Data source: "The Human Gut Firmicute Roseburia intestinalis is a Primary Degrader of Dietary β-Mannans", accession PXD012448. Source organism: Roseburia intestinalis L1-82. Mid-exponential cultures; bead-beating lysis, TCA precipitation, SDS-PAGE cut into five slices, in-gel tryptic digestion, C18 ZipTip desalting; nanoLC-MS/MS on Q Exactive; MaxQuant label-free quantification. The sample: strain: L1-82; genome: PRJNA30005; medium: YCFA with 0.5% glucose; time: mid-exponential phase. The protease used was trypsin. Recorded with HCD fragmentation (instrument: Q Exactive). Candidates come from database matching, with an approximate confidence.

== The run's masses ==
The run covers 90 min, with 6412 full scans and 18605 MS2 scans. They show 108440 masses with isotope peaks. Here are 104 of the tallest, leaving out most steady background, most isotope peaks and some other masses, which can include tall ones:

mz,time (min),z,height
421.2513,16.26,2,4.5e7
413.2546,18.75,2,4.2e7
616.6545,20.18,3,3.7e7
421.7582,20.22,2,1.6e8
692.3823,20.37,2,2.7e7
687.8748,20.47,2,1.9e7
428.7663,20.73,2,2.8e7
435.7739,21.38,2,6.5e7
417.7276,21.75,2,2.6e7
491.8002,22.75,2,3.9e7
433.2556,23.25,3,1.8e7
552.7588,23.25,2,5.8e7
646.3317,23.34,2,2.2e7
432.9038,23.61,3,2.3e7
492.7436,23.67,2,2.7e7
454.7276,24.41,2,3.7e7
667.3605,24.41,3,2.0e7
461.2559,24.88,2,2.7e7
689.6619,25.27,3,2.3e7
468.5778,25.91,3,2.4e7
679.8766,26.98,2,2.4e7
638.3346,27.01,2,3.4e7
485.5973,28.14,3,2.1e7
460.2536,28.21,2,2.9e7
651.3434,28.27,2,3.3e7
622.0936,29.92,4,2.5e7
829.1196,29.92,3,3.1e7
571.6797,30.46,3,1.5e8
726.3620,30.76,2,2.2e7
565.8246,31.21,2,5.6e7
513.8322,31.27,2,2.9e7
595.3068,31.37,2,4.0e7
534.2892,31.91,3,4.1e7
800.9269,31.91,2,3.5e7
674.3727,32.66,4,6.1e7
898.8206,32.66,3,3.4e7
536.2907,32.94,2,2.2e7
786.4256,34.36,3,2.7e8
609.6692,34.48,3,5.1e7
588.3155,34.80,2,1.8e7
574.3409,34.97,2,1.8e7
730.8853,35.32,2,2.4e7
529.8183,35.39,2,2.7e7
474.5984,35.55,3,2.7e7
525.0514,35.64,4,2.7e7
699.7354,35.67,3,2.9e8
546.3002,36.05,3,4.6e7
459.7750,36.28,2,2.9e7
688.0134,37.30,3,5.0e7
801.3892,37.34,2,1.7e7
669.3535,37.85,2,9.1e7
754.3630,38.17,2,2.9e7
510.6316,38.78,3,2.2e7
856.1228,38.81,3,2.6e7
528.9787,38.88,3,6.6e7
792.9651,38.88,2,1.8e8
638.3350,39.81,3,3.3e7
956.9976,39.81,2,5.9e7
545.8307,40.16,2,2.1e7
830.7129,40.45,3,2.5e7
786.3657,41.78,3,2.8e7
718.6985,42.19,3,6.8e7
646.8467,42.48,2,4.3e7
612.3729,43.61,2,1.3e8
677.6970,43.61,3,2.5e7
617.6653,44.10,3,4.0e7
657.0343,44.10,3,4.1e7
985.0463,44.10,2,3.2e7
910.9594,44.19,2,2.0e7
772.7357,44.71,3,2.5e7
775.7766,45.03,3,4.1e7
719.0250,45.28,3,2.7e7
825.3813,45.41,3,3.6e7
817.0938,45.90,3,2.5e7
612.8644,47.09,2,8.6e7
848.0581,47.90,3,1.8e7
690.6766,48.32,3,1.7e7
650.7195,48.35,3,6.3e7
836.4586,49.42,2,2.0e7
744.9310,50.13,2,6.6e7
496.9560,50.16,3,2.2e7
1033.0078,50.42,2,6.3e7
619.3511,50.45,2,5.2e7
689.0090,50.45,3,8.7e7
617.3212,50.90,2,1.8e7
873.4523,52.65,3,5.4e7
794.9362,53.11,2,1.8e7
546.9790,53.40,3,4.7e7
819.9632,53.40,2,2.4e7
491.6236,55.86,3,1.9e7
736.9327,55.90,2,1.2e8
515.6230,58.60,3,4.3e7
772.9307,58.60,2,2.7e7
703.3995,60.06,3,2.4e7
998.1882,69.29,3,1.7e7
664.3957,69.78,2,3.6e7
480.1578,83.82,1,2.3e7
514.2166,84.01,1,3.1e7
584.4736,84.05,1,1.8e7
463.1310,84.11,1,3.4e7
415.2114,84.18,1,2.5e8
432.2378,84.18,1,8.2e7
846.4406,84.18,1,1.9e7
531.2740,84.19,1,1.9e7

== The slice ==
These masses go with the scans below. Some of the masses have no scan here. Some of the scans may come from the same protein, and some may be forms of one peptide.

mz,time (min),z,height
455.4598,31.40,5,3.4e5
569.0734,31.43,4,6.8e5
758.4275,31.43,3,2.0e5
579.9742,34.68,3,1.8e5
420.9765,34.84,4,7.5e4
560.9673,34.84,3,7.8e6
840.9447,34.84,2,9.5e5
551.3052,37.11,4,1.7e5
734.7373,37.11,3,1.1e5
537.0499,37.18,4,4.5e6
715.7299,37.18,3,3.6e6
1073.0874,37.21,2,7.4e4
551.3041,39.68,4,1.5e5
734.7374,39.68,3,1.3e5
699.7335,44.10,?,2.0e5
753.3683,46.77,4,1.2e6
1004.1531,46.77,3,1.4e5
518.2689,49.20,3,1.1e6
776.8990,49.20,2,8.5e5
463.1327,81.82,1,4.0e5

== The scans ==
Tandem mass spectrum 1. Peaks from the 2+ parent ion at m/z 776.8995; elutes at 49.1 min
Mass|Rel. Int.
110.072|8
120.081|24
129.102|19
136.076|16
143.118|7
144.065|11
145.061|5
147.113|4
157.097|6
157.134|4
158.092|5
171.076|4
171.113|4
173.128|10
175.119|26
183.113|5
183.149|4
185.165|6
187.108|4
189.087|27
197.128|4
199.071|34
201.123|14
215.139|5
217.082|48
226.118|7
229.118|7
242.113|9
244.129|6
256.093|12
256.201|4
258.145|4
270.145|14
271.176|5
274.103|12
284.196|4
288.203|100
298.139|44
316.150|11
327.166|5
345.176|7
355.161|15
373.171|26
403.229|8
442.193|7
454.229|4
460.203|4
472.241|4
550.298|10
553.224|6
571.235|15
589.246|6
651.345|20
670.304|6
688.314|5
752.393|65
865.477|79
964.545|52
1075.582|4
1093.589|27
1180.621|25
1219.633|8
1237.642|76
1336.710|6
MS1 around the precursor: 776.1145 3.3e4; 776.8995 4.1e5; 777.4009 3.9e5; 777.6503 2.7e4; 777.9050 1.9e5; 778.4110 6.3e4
Candidates, best first:
  DTVGSEVITTFDLR (confident)
Protein: S-ribosylhomocysteine lyase (luxS, C7GD57)
Marked peaks: 120.08 imm F | 129.10 internal VG-28 | 145.06 internal GS | 157.10 internal VG | 158.09 y1-17 | 173.13 internal TV-28 | 175.12 y1 | 183.11 internal TV-18 | 189.09 a2 | 197.13 internal IT-18 | 199.07 b2-18 | 201.12 internal TV | 215.14 internal IT | 217.08 b2 | 226.12 internal VGS-18 | 229.12 internal EV | 244.13 internal VGS | 256.09 internal GSE-18 | 258.15 internal TVG | 271.18 y2-17 | 274.10 internal GSE | 288.20 y2 | 298.14 b3-18 | 316.15 b3 | 345.18 a4 | 355.16 b4-18 | 373.17 b4 | 403.23 y3 | 442.19 b5-18 | 460.20 b5 | 550.30 y4 | 571.24 b6-18 | 589.25 b6 | 651.35 y5 | 670.30 b7-18 | 688.31 b7 | 752.39 y6 | 865.48 y7 | 964.55 y8 | 1075.58 y9-18 | 1093.59 y9 | 1180.62 y10 | 1219.63 y11-18 | 1237.64 y11 | 1336.71 y12

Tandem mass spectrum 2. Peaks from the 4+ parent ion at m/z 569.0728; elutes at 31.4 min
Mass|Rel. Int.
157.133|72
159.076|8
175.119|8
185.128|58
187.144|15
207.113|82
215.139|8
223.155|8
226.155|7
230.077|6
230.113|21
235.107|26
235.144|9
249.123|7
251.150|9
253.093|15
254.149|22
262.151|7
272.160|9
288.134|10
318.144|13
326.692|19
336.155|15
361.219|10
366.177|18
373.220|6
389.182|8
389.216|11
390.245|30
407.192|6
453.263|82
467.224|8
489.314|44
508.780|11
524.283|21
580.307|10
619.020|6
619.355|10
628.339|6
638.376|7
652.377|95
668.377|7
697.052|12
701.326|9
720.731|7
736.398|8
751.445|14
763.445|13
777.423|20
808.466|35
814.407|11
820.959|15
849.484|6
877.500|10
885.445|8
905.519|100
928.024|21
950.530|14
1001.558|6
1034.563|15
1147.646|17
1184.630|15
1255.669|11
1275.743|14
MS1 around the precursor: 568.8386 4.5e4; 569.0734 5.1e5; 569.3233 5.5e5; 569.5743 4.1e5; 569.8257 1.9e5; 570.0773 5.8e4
Candidates, best first:
  IASFTIDHIKLEPGVYVSRK (confident)
Protein: S-ribosylhomocysteine lyase (luxS, C7GD57)
Marked peaks: 157.13 a2 | 159.08 internal AS | 185.13 b2 | 187.14 internal TI-28 | 207.11 internal SF-28 | 215.14 internal TI | 223.16 internal HI-28 | 235.11 internal SF | 249.12 internal FT | 251.15 internal HI | 253.09 internal DH | 254.15 b3-18 | 272.16 b3 | 318.14 internal SFT-18 | 326.69 y5(2+) | 336.16 internal SFT | 366.18 internal IDH | 373.22 y3-17 | 390.25 y3 | 407.19 internal ASFT | 453.26 y8(2+) | 467.22 internal TIDH | 489.31 y4 | 508.78 y9-18(2+) | 619.02 y16(3+) | 619.36 y16(3+) 13C | 638.38 y11(2+) | 652.38 y5 | 697.05 y18(3+) | 720.73 y19(3+) | 751.45 y6 | 763.45 y13(2+) | 808.47 y7 | 820.96 y14(2+) | 877.50 y15(2+) | 885.45 b8 | 905.52 y8 | 928.02 y16(2+) | 1001.56 y17(2+) | 1034.56 y9 | 1147.65 y10 | 1275.74 y11

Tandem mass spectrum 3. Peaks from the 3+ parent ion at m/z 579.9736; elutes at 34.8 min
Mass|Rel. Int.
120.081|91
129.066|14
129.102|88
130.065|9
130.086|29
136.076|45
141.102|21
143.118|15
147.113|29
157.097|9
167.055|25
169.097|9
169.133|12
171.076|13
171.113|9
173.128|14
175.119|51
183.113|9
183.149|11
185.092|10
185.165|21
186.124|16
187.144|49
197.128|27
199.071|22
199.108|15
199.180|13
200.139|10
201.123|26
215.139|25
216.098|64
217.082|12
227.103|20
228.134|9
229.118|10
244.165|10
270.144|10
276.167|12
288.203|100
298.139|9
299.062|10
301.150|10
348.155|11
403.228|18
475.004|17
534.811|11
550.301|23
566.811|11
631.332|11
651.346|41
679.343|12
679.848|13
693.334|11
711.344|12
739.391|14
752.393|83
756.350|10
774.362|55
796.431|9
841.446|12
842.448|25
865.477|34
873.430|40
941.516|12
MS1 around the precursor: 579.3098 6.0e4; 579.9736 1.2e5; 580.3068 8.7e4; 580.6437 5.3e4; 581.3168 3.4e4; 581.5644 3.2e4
Compared with scan 1, the neutral mass is about 185.11 Da heavier. The peaks in common include that scan's y1, y2, y3, y4, y5, y6 and y7. Moved by the same mass: that scan's b6 to 774.36 (b7 here), b7 to 873.43 (b8 here).
Candidates, best first:
  K(+57.02)DTVGSEVITTFDLR (tentative)
  (+57.02)-KDTVGSEVITTFDLR (doubtful)
The doubt is over which residue is modified.
Protein: S-ribosylhomocysteine lyase (luxS, C7GD57), if the peptide is right
Marked peaks, assuming the first: 120.08 imm F | 175.12 y1 | 288.20 y2 | 301.15 b2 | 403.23 y3 | 550.30 y4 | 651.35 y5 | 752.39 y6 | 756.35 b7-18 | 774.36 b7 | 865.48 y7 | 873.43 b8

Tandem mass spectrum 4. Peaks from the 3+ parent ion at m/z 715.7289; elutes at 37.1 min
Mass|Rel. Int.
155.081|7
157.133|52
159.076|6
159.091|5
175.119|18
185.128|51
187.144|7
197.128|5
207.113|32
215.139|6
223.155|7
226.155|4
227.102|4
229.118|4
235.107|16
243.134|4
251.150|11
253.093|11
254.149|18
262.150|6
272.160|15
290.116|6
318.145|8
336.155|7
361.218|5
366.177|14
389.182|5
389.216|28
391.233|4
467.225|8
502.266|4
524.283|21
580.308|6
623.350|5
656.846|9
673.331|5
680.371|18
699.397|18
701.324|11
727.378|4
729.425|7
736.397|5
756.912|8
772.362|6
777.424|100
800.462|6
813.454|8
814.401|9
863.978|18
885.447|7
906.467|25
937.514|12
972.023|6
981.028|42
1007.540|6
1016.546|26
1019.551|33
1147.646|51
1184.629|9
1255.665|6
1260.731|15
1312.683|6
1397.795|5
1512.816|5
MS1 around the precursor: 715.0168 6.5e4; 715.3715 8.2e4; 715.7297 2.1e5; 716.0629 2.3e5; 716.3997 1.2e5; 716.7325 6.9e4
Against scan 2, the neutral mass is about 128.10 Da lighter. The peaks in common include that scan's b2, b3 and b8. Moved by the same mass: that scan's y3 to 262.15 (y2 here), y4 to 361.22 (y3 here), y5 to 524.28 (y4 here), y6 to 623.35 (y5 here), y7 to 680.37 (y6 here).
Candidates, best first:
  IASFTIDHIKLEPGVYVSR (confident)
Protein: S-ribosylhomocysteine lyase (luxS, C7GD57)
Marked peaks: 155.08 internal PG | 157.13 a2 | 159.08 internal AS | 175.12 y1 | 185.13 b2 | 187.14 internal TI-28 | 197.13 internal TI-18 | 207.11 internal SF-28 | 215.14 internal TI | 223.16 internal HI-28 | 227.10 internal EP | 229.12 internal ID | 235.11 internal SF | 243.13 internal LE | 251.15 internal HI | 253.09 internal DH | 254.15 b3-18 | 262.15 y2 | 272.16 b3 | 318.15 internal SFT-18 | 336.16 internal SFT | 361.22 y3 | 366.18 internal IDH | 389.22 y7(2+) | 467.23 internal TIDH | 502.27 b5-18 | 524.28 y4 | 623.35 y5 | 680.37 y6 | 699.40 y12(2+) | 756.91 y13(2+) | 777.42 y7 | 813.45 y14(2+) | 863.98 y15(2+) | 885.45 b8 | 906.47 y8 | 937.51 y16(2+) | 972.02 y17-18(2+) | 981.03 y17(2+) | 1007.54 y18-18(2+) | 1016.55 y18(2+) | 1019.55 y9 | 1147.65 y10 | 1260.73 y11 | 1397.80 y12 | 1512.82 y13

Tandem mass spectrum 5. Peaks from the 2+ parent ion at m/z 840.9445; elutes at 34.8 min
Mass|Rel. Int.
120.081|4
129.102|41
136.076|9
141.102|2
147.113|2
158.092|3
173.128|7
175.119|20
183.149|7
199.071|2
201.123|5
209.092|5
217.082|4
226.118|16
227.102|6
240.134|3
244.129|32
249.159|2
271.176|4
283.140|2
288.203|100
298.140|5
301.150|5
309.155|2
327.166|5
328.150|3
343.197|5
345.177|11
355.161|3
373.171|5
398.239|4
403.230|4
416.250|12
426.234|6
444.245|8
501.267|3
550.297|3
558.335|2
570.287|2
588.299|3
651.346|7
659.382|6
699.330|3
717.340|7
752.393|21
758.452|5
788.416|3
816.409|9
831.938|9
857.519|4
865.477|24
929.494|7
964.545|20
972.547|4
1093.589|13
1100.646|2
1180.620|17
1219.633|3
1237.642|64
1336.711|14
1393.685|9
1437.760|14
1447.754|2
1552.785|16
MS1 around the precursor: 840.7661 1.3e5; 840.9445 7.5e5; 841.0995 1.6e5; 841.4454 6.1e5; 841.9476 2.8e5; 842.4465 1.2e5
Compared with scan 1, the neutral mass is about 128.09 Da heavier. The peaks in common include scan 1's y5, y6, y7, y8, y9, y10, y11 and y12. Moved by the same mass: scan 1's b2 to 345.18 (b3 here), b3 to 444.25 (b4 here), b4 to 501.27 (b5 here), b5 to 588.30 (b6 here), b6 to 717.34 (b7 here).
Candidates, best first:
  KDTVGSEVITTFDLR (confident)
Protein: S-ribosylhomocysteine lyase (luxS, C7GD57)
Marked peaks: 120.08 imm F | 158.09 y1-17 | 173.13 internal TV-28 | 175.12 y1 | 199.07 internal DT-18 | 201.12 internal TV | 217.08 internal DT | 226.12 b2-18 | 227.10 b2-17 | 244.13 b2 | 271.18 y2-17 | 288.20 y2 | 327.17 b3-18 | 328.15 b3-17 | 345.18 b3 | 373.17 internal DTVG | 403.23 y3 | 416.25 a4 | 426.23 b4-18 | 444.25 b4 | 501.27 b5 | 550.30 y4 | 570.29 b6-18 | 588.30 b6 | 651.35 y5 | 699.33 b7-18 | 717.34 b7 | 752.39 y6 | 788.42 a8 | 816.41 b8 | 831.94 precursor-18(2+) | 865.48 y7 | 929.49 b9 | 964.55 y8 | 1093.59 y9 | 1180.62 y10 | 1219.63 y11-18 | 1237.64 y11 | 1336.71 y12 | 1393.69 b13 | 1437.76 y13 | 1552.79 y14

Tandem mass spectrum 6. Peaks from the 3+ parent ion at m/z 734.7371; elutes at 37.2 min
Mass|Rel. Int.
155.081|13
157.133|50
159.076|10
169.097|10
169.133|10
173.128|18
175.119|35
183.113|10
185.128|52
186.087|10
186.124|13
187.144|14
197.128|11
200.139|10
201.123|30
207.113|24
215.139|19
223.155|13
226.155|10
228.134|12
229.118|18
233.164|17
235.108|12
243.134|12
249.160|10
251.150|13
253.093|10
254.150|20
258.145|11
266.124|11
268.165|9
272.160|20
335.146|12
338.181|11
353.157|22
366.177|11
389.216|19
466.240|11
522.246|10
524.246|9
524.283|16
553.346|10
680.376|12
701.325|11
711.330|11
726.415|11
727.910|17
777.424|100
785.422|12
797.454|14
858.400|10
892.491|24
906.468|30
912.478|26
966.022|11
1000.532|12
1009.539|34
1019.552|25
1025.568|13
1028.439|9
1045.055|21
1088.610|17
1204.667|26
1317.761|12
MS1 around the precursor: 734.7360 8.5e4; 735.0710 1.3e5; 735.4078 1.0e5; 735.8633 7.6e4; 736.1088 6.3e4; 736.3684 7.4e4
Against scan 4, the neutral mass is about 57.02 Da heavier. Shared peaks include that scan's b3, y1, y4, y6, y7, y7(2+), y8 and y9. Shifted by that mass, divided by the ion's charge: that scan's y10 to 1204.67, y11 to 1317.76, y12(2+) to 727.91, y13(2+) to 785.42, y15(2+) to 892.49.
Candidates, best first:
  IASFTIDHIK(+57.02)LEPGVYVSR (fairly confident)
Protein: S-ribosylhomocysteine lyase (luxS, C7GD57)
Marked peaks: 155.08 internal PG | 157.13 a2 | 159.08 internal AS | 175.12 y1 | 185.13 b2 | 187.14 internal TI-28 | 197.13 internal TI-18 | 201.12 internal ID-28 | 207.11 internal SF-28 | 215.14 internal TI | 223.16 internal HI-28 | 229.12 internal ID | 235.11 internal SF | 243.13 internal LE | 251.15 internal HI | 253.09 internal DH | 254.15 b3-18 | 272.16 b3 | 366.18 internal IDH | 389.22 y7(2+) | 524.28 y4 | 680.38 y6 | 727.91 y12(2+) | 777.42 y7 | 785.42 y13(2+) | 892.49 y15(2+) | 906.47 y8 | 966.02 y16(2+) | 1000.53 y17-18(2+) | 1009.54 y17(2+) | 1019.55 y9 | 1045.06 y18(2+) | 1204.67 y10 | 1317.76 y11

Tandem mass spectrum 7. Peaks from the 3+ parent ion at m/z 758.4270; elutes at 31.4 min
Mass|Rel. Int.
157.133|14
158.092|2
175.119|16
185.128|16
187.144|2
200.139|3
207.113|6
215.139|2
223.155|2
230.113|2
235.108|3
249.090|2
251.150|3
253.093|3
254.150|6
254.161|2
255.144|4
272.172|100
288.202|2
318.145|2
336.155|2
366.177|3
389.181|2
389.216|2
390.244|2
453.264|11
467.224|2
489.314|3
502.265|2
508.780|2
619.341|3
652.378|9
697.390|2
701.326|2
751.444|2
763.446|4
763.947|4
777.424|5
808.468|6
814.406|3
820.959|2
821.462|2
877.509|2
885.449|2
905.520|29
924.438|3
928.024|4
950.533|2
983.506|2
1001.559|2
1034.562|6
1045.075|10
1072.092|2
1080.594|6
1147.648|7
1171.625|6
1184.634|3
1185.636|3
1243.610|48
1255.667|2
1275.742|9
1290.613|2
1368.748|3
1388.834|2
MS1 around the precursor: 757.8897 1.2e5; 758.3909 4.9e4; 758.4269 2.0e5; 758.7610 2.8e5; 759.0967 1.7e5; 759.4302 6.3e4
Same neutral mass as scan 2, in a different charge state and at about the same time. Shared peaks include scan 2's y9, y10, y11, y13(2+), y14(2+), y15(2+), y16(2+) and y17(2+).
Candidates, best first:
  IASFTIDHIKLEPGVYVSRK (confident)
Protein: S-ribosylhomocysteine lyase (luxS, C7GD57)
Marked peaks: 157.13 a2 | 185.13 b2 | 254.15 b3-18 | 318.15 internal SFT-18 | 336.16 internal SFT | 366.18 internal IDH | 390.24 y3 | 453.26 y8(2+) | 467.22 internal TIDH | 489.31 y4 | 502.27 b5-18 | 508.78 y9-18(2+) | 652.38 y5 | 751.44 y6 | 763.45 y13(2+) | 763.95 y13(2+) 13C | 808.47 y7 | 820.96 y14(2+) | 821.46 y14(2+) 13C | 877.51 y15(2+) | 885.45 b8 | 905.52 y8 | 928.02 y16(2+) | 1001.56 y17(2+) | 1034.56 y9 | 1045.08 y18(2+) | 1080.59 y19(2+) | 1147.65 y10 | 1275.74 y11 | 1368.75 b12 | 1388.83 y12

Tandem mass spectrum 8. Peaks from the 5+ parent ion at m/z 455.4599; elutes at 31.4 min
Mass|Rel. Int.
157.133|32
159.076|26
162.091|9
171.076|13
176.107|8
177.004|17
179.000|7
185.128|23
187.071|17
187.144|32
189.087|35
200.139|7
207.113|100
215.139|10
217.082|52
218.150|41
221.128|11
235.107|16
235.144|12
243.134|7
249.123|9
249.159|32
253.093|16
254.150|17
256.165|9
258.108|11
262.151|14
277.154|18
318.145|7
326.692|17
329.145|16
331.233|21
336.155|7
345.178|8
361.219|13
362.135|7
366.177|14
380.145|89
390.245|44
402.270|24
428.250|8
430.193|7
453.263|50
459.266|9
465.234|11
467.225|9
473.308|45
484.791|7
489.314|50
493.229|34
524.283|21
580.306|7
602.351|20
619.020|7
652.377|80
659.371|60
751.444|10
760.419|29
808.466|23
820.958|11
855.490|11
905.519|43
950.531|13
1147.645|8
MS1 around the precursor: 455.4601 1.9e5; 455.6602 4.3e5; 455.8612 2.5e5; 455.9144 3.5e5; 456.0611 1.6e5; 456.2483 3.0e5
The same neutral mass as scan 2, at another charge and at about the same time. Recurring here: that scan's y5(2+), y6, y7, y8, y8(2+), y10, y14(2+) and y16(3+).
Candidates, best first:
  IASFTIDHIKLEPGVYVSRK (confident)
Protein: S-ribosylhomocysteine lyase (luxS, C7GD57)
Marked peaks: 157.13 a2 | 185.13 b2 | 254.15 b3-18 | 318.15 internal SFT-18 | 326.69 y5(2+) | 336.16 internal SFT | 366.18 internal IDH | 390.25 y3 | 453.26 y8(2+) | 467.23 internal TIDH | 489.31 y4 | 619.02 y16(3+) | 652.38 y5 | 751.44 y6 | 808.47 y7 | 820.96 y14(2+) | 905.52 y8 | 1147.65 y10

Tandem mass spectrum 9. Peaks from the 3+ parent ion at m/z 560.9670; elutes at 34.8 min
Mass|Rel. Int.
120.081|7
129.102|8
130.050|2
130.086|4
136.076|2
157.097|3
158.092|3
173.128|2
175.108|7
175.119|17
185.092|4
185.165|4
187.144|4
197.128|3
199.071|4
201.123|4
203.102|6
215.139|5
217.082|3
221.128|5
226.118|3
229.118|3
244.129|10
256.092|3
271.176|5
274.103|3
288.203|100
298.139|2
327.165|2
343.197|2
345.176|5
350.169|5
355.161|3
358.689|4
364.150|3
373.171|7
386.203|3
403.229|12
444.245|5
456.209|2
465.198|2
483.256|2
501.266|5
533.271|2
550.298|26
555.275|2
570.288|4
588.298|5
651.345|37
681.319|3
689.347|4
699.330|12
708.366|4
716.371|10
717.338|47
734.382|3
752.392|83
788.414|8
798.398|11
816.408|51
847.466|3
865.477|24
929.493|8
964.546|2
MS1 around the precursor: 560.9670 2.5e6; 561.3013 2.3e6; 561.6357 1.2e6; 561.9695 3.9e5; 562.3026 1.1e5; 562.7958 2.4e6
Same neutral mass as scan 5, at another charge and at about the same time. Recurring here: scan 5's y1, y2, y3, y4, y5, y6, y7 and y8.
Candidates, best first:
  KDTVGSEVITTFDLR (confident)
Protein: S-ribosylhomocysteine lyase (luxS, C7GD57)
Marked peaks: 120.08 imm F | 129.10 internal VG-28 | 157.10 internal VG | 158.09 y1-17 | 173.13 internal TV-28 | 175.11 internal TT-28 | 175.12 y1 | 185.09 internal TT-18 | 187.14 internal IT-28 | 197.13 internal IT-18 | 199.07 internal DT-18 | 201.12 internal TV | 203.10 internal TT | 215.14 internal IT | 217.08 internal DT | 226.12 b2-18 | 229.12 internal EV | 244.13 b2 | 256.09 internal GSE-18 | 271.18 y2-17 | 274.10 internal GSE | 288.20 y2 | 327.17 b3-18 | 345.18 b3 | 350.17 b7-18(2+) | 364.15 internal TFD | 373.17 internal DTVG | 386.20 y3-17 | 403.23 y3 | 444.25 b4 | 465.20 internal TTFD | 483.26 b5-18 | 501.27 b5 | 533.27 y4-17 | 550.30 y4 | 570.29 b6-18 | 588.30 b6 | 651.35 y5 | 689.35 a7 | 699.33 b7-18 | 717.34 b7 | 734.38 y6-18 | 752.39 y6 | 788.41 a8 | 798.40 b8-18 | 816.41 b8 | 847.47 y7-18 | 865.48 y7 | 929.49 b9 | 964.55 y8

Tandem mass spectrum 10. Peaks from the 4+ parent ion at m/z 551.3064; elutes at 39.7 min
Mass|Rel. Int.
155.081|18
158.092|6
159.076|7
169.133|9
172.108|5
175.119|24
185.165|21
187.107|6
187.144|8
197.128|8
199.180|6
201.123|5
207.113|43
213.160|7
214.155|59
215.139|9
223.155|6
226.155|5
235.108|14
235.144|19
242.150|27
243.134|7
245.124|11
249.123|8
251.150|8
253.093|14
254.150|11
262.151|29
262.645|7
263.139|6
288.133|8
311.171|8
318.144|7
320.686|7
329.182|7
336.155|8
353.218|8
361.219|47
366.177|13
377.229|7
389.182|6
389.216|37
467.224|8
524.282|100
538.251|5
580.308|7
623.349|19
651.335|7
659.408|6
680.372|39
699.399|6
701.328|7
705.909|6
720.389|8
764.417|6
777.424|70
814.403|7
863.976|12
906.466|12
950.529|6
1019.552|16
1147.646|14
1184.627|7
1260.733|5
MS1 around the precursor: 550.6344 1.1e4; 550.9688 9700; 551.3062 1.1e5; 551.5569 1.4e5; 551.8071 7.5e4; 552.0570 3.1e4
The same neutral mass as scan 6, at another charge, but 3 min later. A modification may sit on another residue here, which would move the fragments between the two sites. Shared peaks include scan 6's y1, y4, y6, y7, y7(2+), y8 and y9.
Candidates, best first:
  (+57.02)-IASFTIDHIKLEPGVYVSR (leaning)
Protein: S-ribosylhomocysteine lyase (luxS, C7GD57), if the peptide is right
Marked peaks: 155.08 internal PG | 158.09 y1-17 | 159.08 internal AS | 172.11 y3-18(2+) | 175.12 y1 | 187.11 internal VS | 187.14 internal TI-28 | 197.13 internal TI-18 | 207.11 internal SF-28 | 214.16 a2 | 215.14 internal TI | 223.16 internal HI-28 | 235.11 internal SF | 235.14 internal VY-28 | 242.15 b2 | 243.13 internal LE | 245.12 y2-17 | 249.12 internal FT | 251.15 internal HI | 253.09 internal DH | 254.15 internal PGV | 262.15 y2 | 262.65 y4(2+) | 263.14 internal VY | 311.17 b3-18 | 318.14 internal SFT-18 | 329.18 b3 | 336.16 internal SFT | 361.22 y3 | 366.18 internal IDH | 389.22 y7(2+) | 467.22 internal TIDH | 524.28 y4 | 623.35 y5 | 680.37 y6 | 699.40 y12(2+) | 777.42 y7 | 863.98 y15(2+) | 906.47 y8 | 1019.55 y9 | 1147.65 y10 | 1260.73 y11

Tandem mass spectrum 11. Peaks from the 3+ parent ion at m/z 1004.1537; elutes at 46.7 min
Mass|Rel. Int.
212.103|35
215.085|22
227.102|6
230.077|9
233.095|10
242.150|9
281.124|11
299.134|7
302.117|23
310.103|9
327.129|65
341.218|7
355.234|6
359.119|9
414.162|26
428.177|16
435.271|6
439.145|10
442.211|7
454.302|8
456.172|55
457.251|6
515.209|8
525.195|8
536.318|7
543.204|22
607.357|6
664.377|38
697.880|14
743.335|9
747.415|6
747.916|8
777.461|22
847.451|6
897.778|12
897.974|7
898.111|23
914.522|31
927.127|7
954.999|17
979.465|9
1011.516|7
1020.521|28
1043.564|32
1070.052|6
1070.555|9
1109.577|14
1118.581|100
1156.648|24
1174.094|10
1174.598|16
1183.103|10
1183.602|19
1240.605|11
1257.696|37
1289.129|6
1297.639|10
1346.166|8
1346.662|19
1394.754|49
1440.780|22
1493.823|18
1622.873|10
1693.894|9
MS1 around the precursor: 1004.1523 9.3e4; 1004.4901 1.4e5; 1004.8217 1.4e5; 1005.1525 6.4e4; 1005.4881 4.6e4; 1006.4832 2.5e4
Candidates, best first:
  MTSPNDEPVMNTAEVHTIEHLGATFLR (confident)
Protein: S-ribosylhomocysteine lyase (luxS, C7GD57)
Marked peaks: 212.10 internal PN | 215.09 b2-18 | 227.10 internal EP | 230.08 internal ND | 233.10 b2 | 242.15 internal LGA | 281.12 internal SPN-18 | 299.13 internal SPN | 302.12 b3-18 | 327.13 internal PND | 359.12 internal NDE | 414.16 internal SPND | 435.27 y3 | 442.21 internal PVMN | 456.17 internal PNDE | 536.32 y4 | 607.36 y5 | 664.38 y6 | 697.88 y12(2+) | 747.42 y13(2+) | 747.92 y13(2+) 13C | 777.46 y7 | 847.45 y15(2+) | 897.78 y24(3+) | 897.97 y16(2+) | 898.11 y24(3+) 13C | 914.52 y8 | 955.00 y17(2+) | 1011.52 y18-18(2+) | 1020.52 y18(2+) | 1043.56 y9 | 1070.05 y19(2+) | 1070.56 y19(2+) 13C | 1109.58 y20-18(2+) | 1118.58 y20(2+) | 1156.65 y10 | 1174.09 y21-18(2+) | 1174.60 y21-17(2+) | 1183.10 y21(2+) | 1183.60 y21(2+) 13C | 1240.61 y22(2+) | 1257.70 y11 | 1289.13 y23-17(2+) | 1297.64 y23(2+) | 1346.17 y24(2+) | 1346.66 y24(2+) 13C | 1394.75 y12 | 1493.82 y13 | 1622.87 y14 | 1693.89 y15

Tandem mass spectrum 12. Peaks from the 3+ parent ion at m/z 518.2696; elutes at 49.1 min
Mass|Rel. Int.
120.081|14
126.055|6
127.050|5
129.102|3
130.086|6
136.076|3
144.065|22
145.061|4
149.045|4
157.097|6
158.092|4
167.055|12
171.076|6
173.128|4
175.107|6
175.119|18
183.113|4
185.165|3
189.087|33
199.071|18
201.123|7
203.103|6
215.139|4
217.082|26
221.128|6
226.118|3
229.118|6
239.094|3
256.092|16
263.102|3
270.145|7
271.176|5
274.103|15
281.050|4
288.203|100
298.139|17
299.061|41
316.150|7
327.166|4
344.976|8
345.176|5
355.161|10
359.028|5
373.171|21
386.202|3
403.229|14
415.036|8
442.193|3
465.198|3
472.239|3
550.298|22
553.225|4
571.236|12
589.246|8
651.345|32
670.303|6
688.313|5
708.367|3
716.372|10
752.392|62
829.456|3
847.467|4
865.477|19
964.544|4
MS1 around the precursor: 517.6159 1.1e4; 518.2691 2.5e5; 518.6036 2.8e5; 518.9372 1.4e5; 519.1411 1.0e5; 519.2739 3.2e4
Same neutral mass as scan 1, at another charge and at about the same time. Recurring here: that scan's y1, y2, y3, y4, y5, y6, y7 and y8.
Candidates, best first:
  DTVGSEVITTFDLR (confident)
Protein: S-ribosylhomocysteine lyase (luxS, C7GD57)
Marked peaks: 120.08 imm F | 127.05 internal GS-18 | 129.10 internal VG-28 | 145.06 internal GS | 157.10 internal VG | 158.09 y1-17 | 173.13 internal TV-28 | 175.11 internal TT-28 | 175.12 y1 | 183.11 internal TV-18 | 189.09 a2 | 199.07 b2-18 | 201.12 internal TV | 203.10 internal TT | 215.14 internal IT | 217.08 b2 | 229.12 internal EV | 256.09 internal GSE-18 | 263.10 internal FD | 271.18 y2-17 | 274.10 internal GSE | 288.20 y2 | 298.14 b3-18 | 316.15 b3 | 345.18 a4 | 355.16 b4-18 | 373.17 b4 | 386.20 y3-17 | 403.23 y3 | 442.19 b5-18 | 465.20 internal TTFD | 550.30 y4 | 571.24 b6-18 | 589.25 b6 | 651.35 y5 | 670.30 b7-18 | 688.31 b7 | 752.39 y6 | 847.47 y7-18 | 865.48 y7 | 964.54 y8

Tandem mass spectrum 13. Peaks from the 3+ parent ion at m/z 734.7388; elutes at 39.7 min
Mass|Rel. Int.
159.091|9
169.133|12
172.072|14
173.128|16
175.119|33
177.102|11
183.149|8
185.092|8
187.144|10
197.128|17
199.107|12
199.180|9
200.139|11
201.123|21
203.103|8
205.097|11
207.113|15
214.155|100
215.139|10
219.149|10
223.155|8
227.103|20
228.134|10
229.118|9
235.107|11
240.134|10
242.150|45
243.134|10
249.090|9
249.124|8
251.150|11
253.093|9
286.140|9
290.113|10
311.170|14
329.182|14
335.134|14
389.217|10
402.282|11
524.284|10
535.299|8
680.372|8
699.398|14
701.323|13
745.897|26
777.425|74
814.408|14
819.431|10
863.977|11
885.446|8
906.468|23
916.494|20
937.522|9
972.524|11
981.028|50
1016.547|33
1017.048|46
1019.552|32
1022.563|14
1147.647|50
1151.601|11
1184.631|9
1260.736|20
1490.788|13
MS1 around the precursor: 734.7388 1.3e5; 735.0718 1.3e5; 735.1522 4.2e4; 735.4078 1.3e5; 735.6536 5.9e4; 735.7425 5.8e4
The same precursor as scan 6, but 3 min later. A modification may sit on another residue here, which would move the fragments between the two sites. Shared peaks include scan 6's y1, y4, y6, y7, y7(2+), y8 and y9.
Candidates, best first:
  (+57.02)-IASFTIDHIKLEPGVYVSR (fairly confident)
Protein: S-ribosylhomocysteine lyase (luxS, C7GD57)
Marked peaks: 175.12 y1 | 187.14 internal TI-28 | 197.13 internal TI-18 | 199.11 internal EP-28 | 201.12 internal ID-28 | 207.11 internal SF-28 | 214.16 a2 | 215.14 internal TI | 223.16 internal HI-28 | 227.10 internal EP | 229.12 internal ID | 235.11 internal SF | 242.15 b2 | 243.13 internal LE | 249.12 internal FT | 251.15 internal HI | 253.09 internal DH | 311.17 b3-18 | 329.18 b3 | 389.22 y7(2+) | 524.28 y4 | 680.37 y6 | 699.40 y12(2+) | 777.43 y7 | 863.98 y15(2+) | 906.47 y8 | 972.52 y17-17(2+) | 981.03 y17(2+) | 1016.55 y18(2+) | 1017.05 y18(2+) 13C | 1019.55 y9 | 1147.65 y10 | 1260.74 y11

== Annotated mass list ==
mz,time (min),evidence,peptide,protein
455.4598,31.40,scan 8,IASFTIDHIKLEPGVYVSRK,luxS
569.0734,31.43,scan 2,IASFTIDHIKLEPGVYVSRK,luxS
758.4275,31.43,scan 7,IASFTIDHIKLEPGVYVSRK,luxS
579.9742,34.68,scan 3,K(+57.02)DTVGSEVITTFDLR (uncertain),"luxS, if the peptide is right"
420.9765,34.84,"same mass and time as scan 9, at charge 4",KDTVGSEVITTFDLR,luxS
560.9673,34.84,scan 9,KDTVGSEVITTFDLR,luxS
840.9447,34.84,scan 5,KDTVGSEVITTFDLR,luxS
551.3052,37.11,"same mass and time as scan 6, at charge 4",IASFTIDHIK(+57.02)LEPGVYVSR,luxS
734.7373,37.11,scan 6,IASFTIDHIK(+57.02)LEPGVYVSR,luxS
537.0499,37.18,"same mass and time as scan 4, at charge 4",IASFTIDHIKLEPGVYVSR,luxS
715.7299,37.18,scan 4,IASFTIDHIKLEPGVYVSR,luxS
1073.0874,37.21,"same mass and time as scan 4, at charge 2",IASFTIDHIKLEPGVYVSR,luxS
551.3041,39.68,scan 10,(+57.02)-IASFTIDHIKLEPGVYVSR (uncertain),"luxS, if the peptide is right"
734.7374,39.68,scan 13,(+57.02)-IASFTIDHIKLEPGVYVSR,luxS
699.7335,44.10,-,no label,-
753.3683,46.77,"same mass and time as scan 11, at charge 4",MTSPNDEPVMNTAEVHTIEHLGATFLR,luxS
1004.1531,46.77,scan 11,MTSPNDEPVMNTAEVHTIEHLGATFLR,luxS
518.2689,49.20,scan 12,DTVGSEVITTFDLR,luxS
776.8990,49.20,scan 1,DTVGSEVITTFDLR,luxS
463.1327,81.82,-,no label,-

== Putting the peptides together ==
- Scans 1, 2, 4, 5, 6, 7, 8, 9, 11, 12 and 13: 5 peptides of S-ribosylhomocysteine lyase (luxS, C7GD57). These scans cover residues 4-64 of its 159 residues. Scans 3 and 10 may belong here too.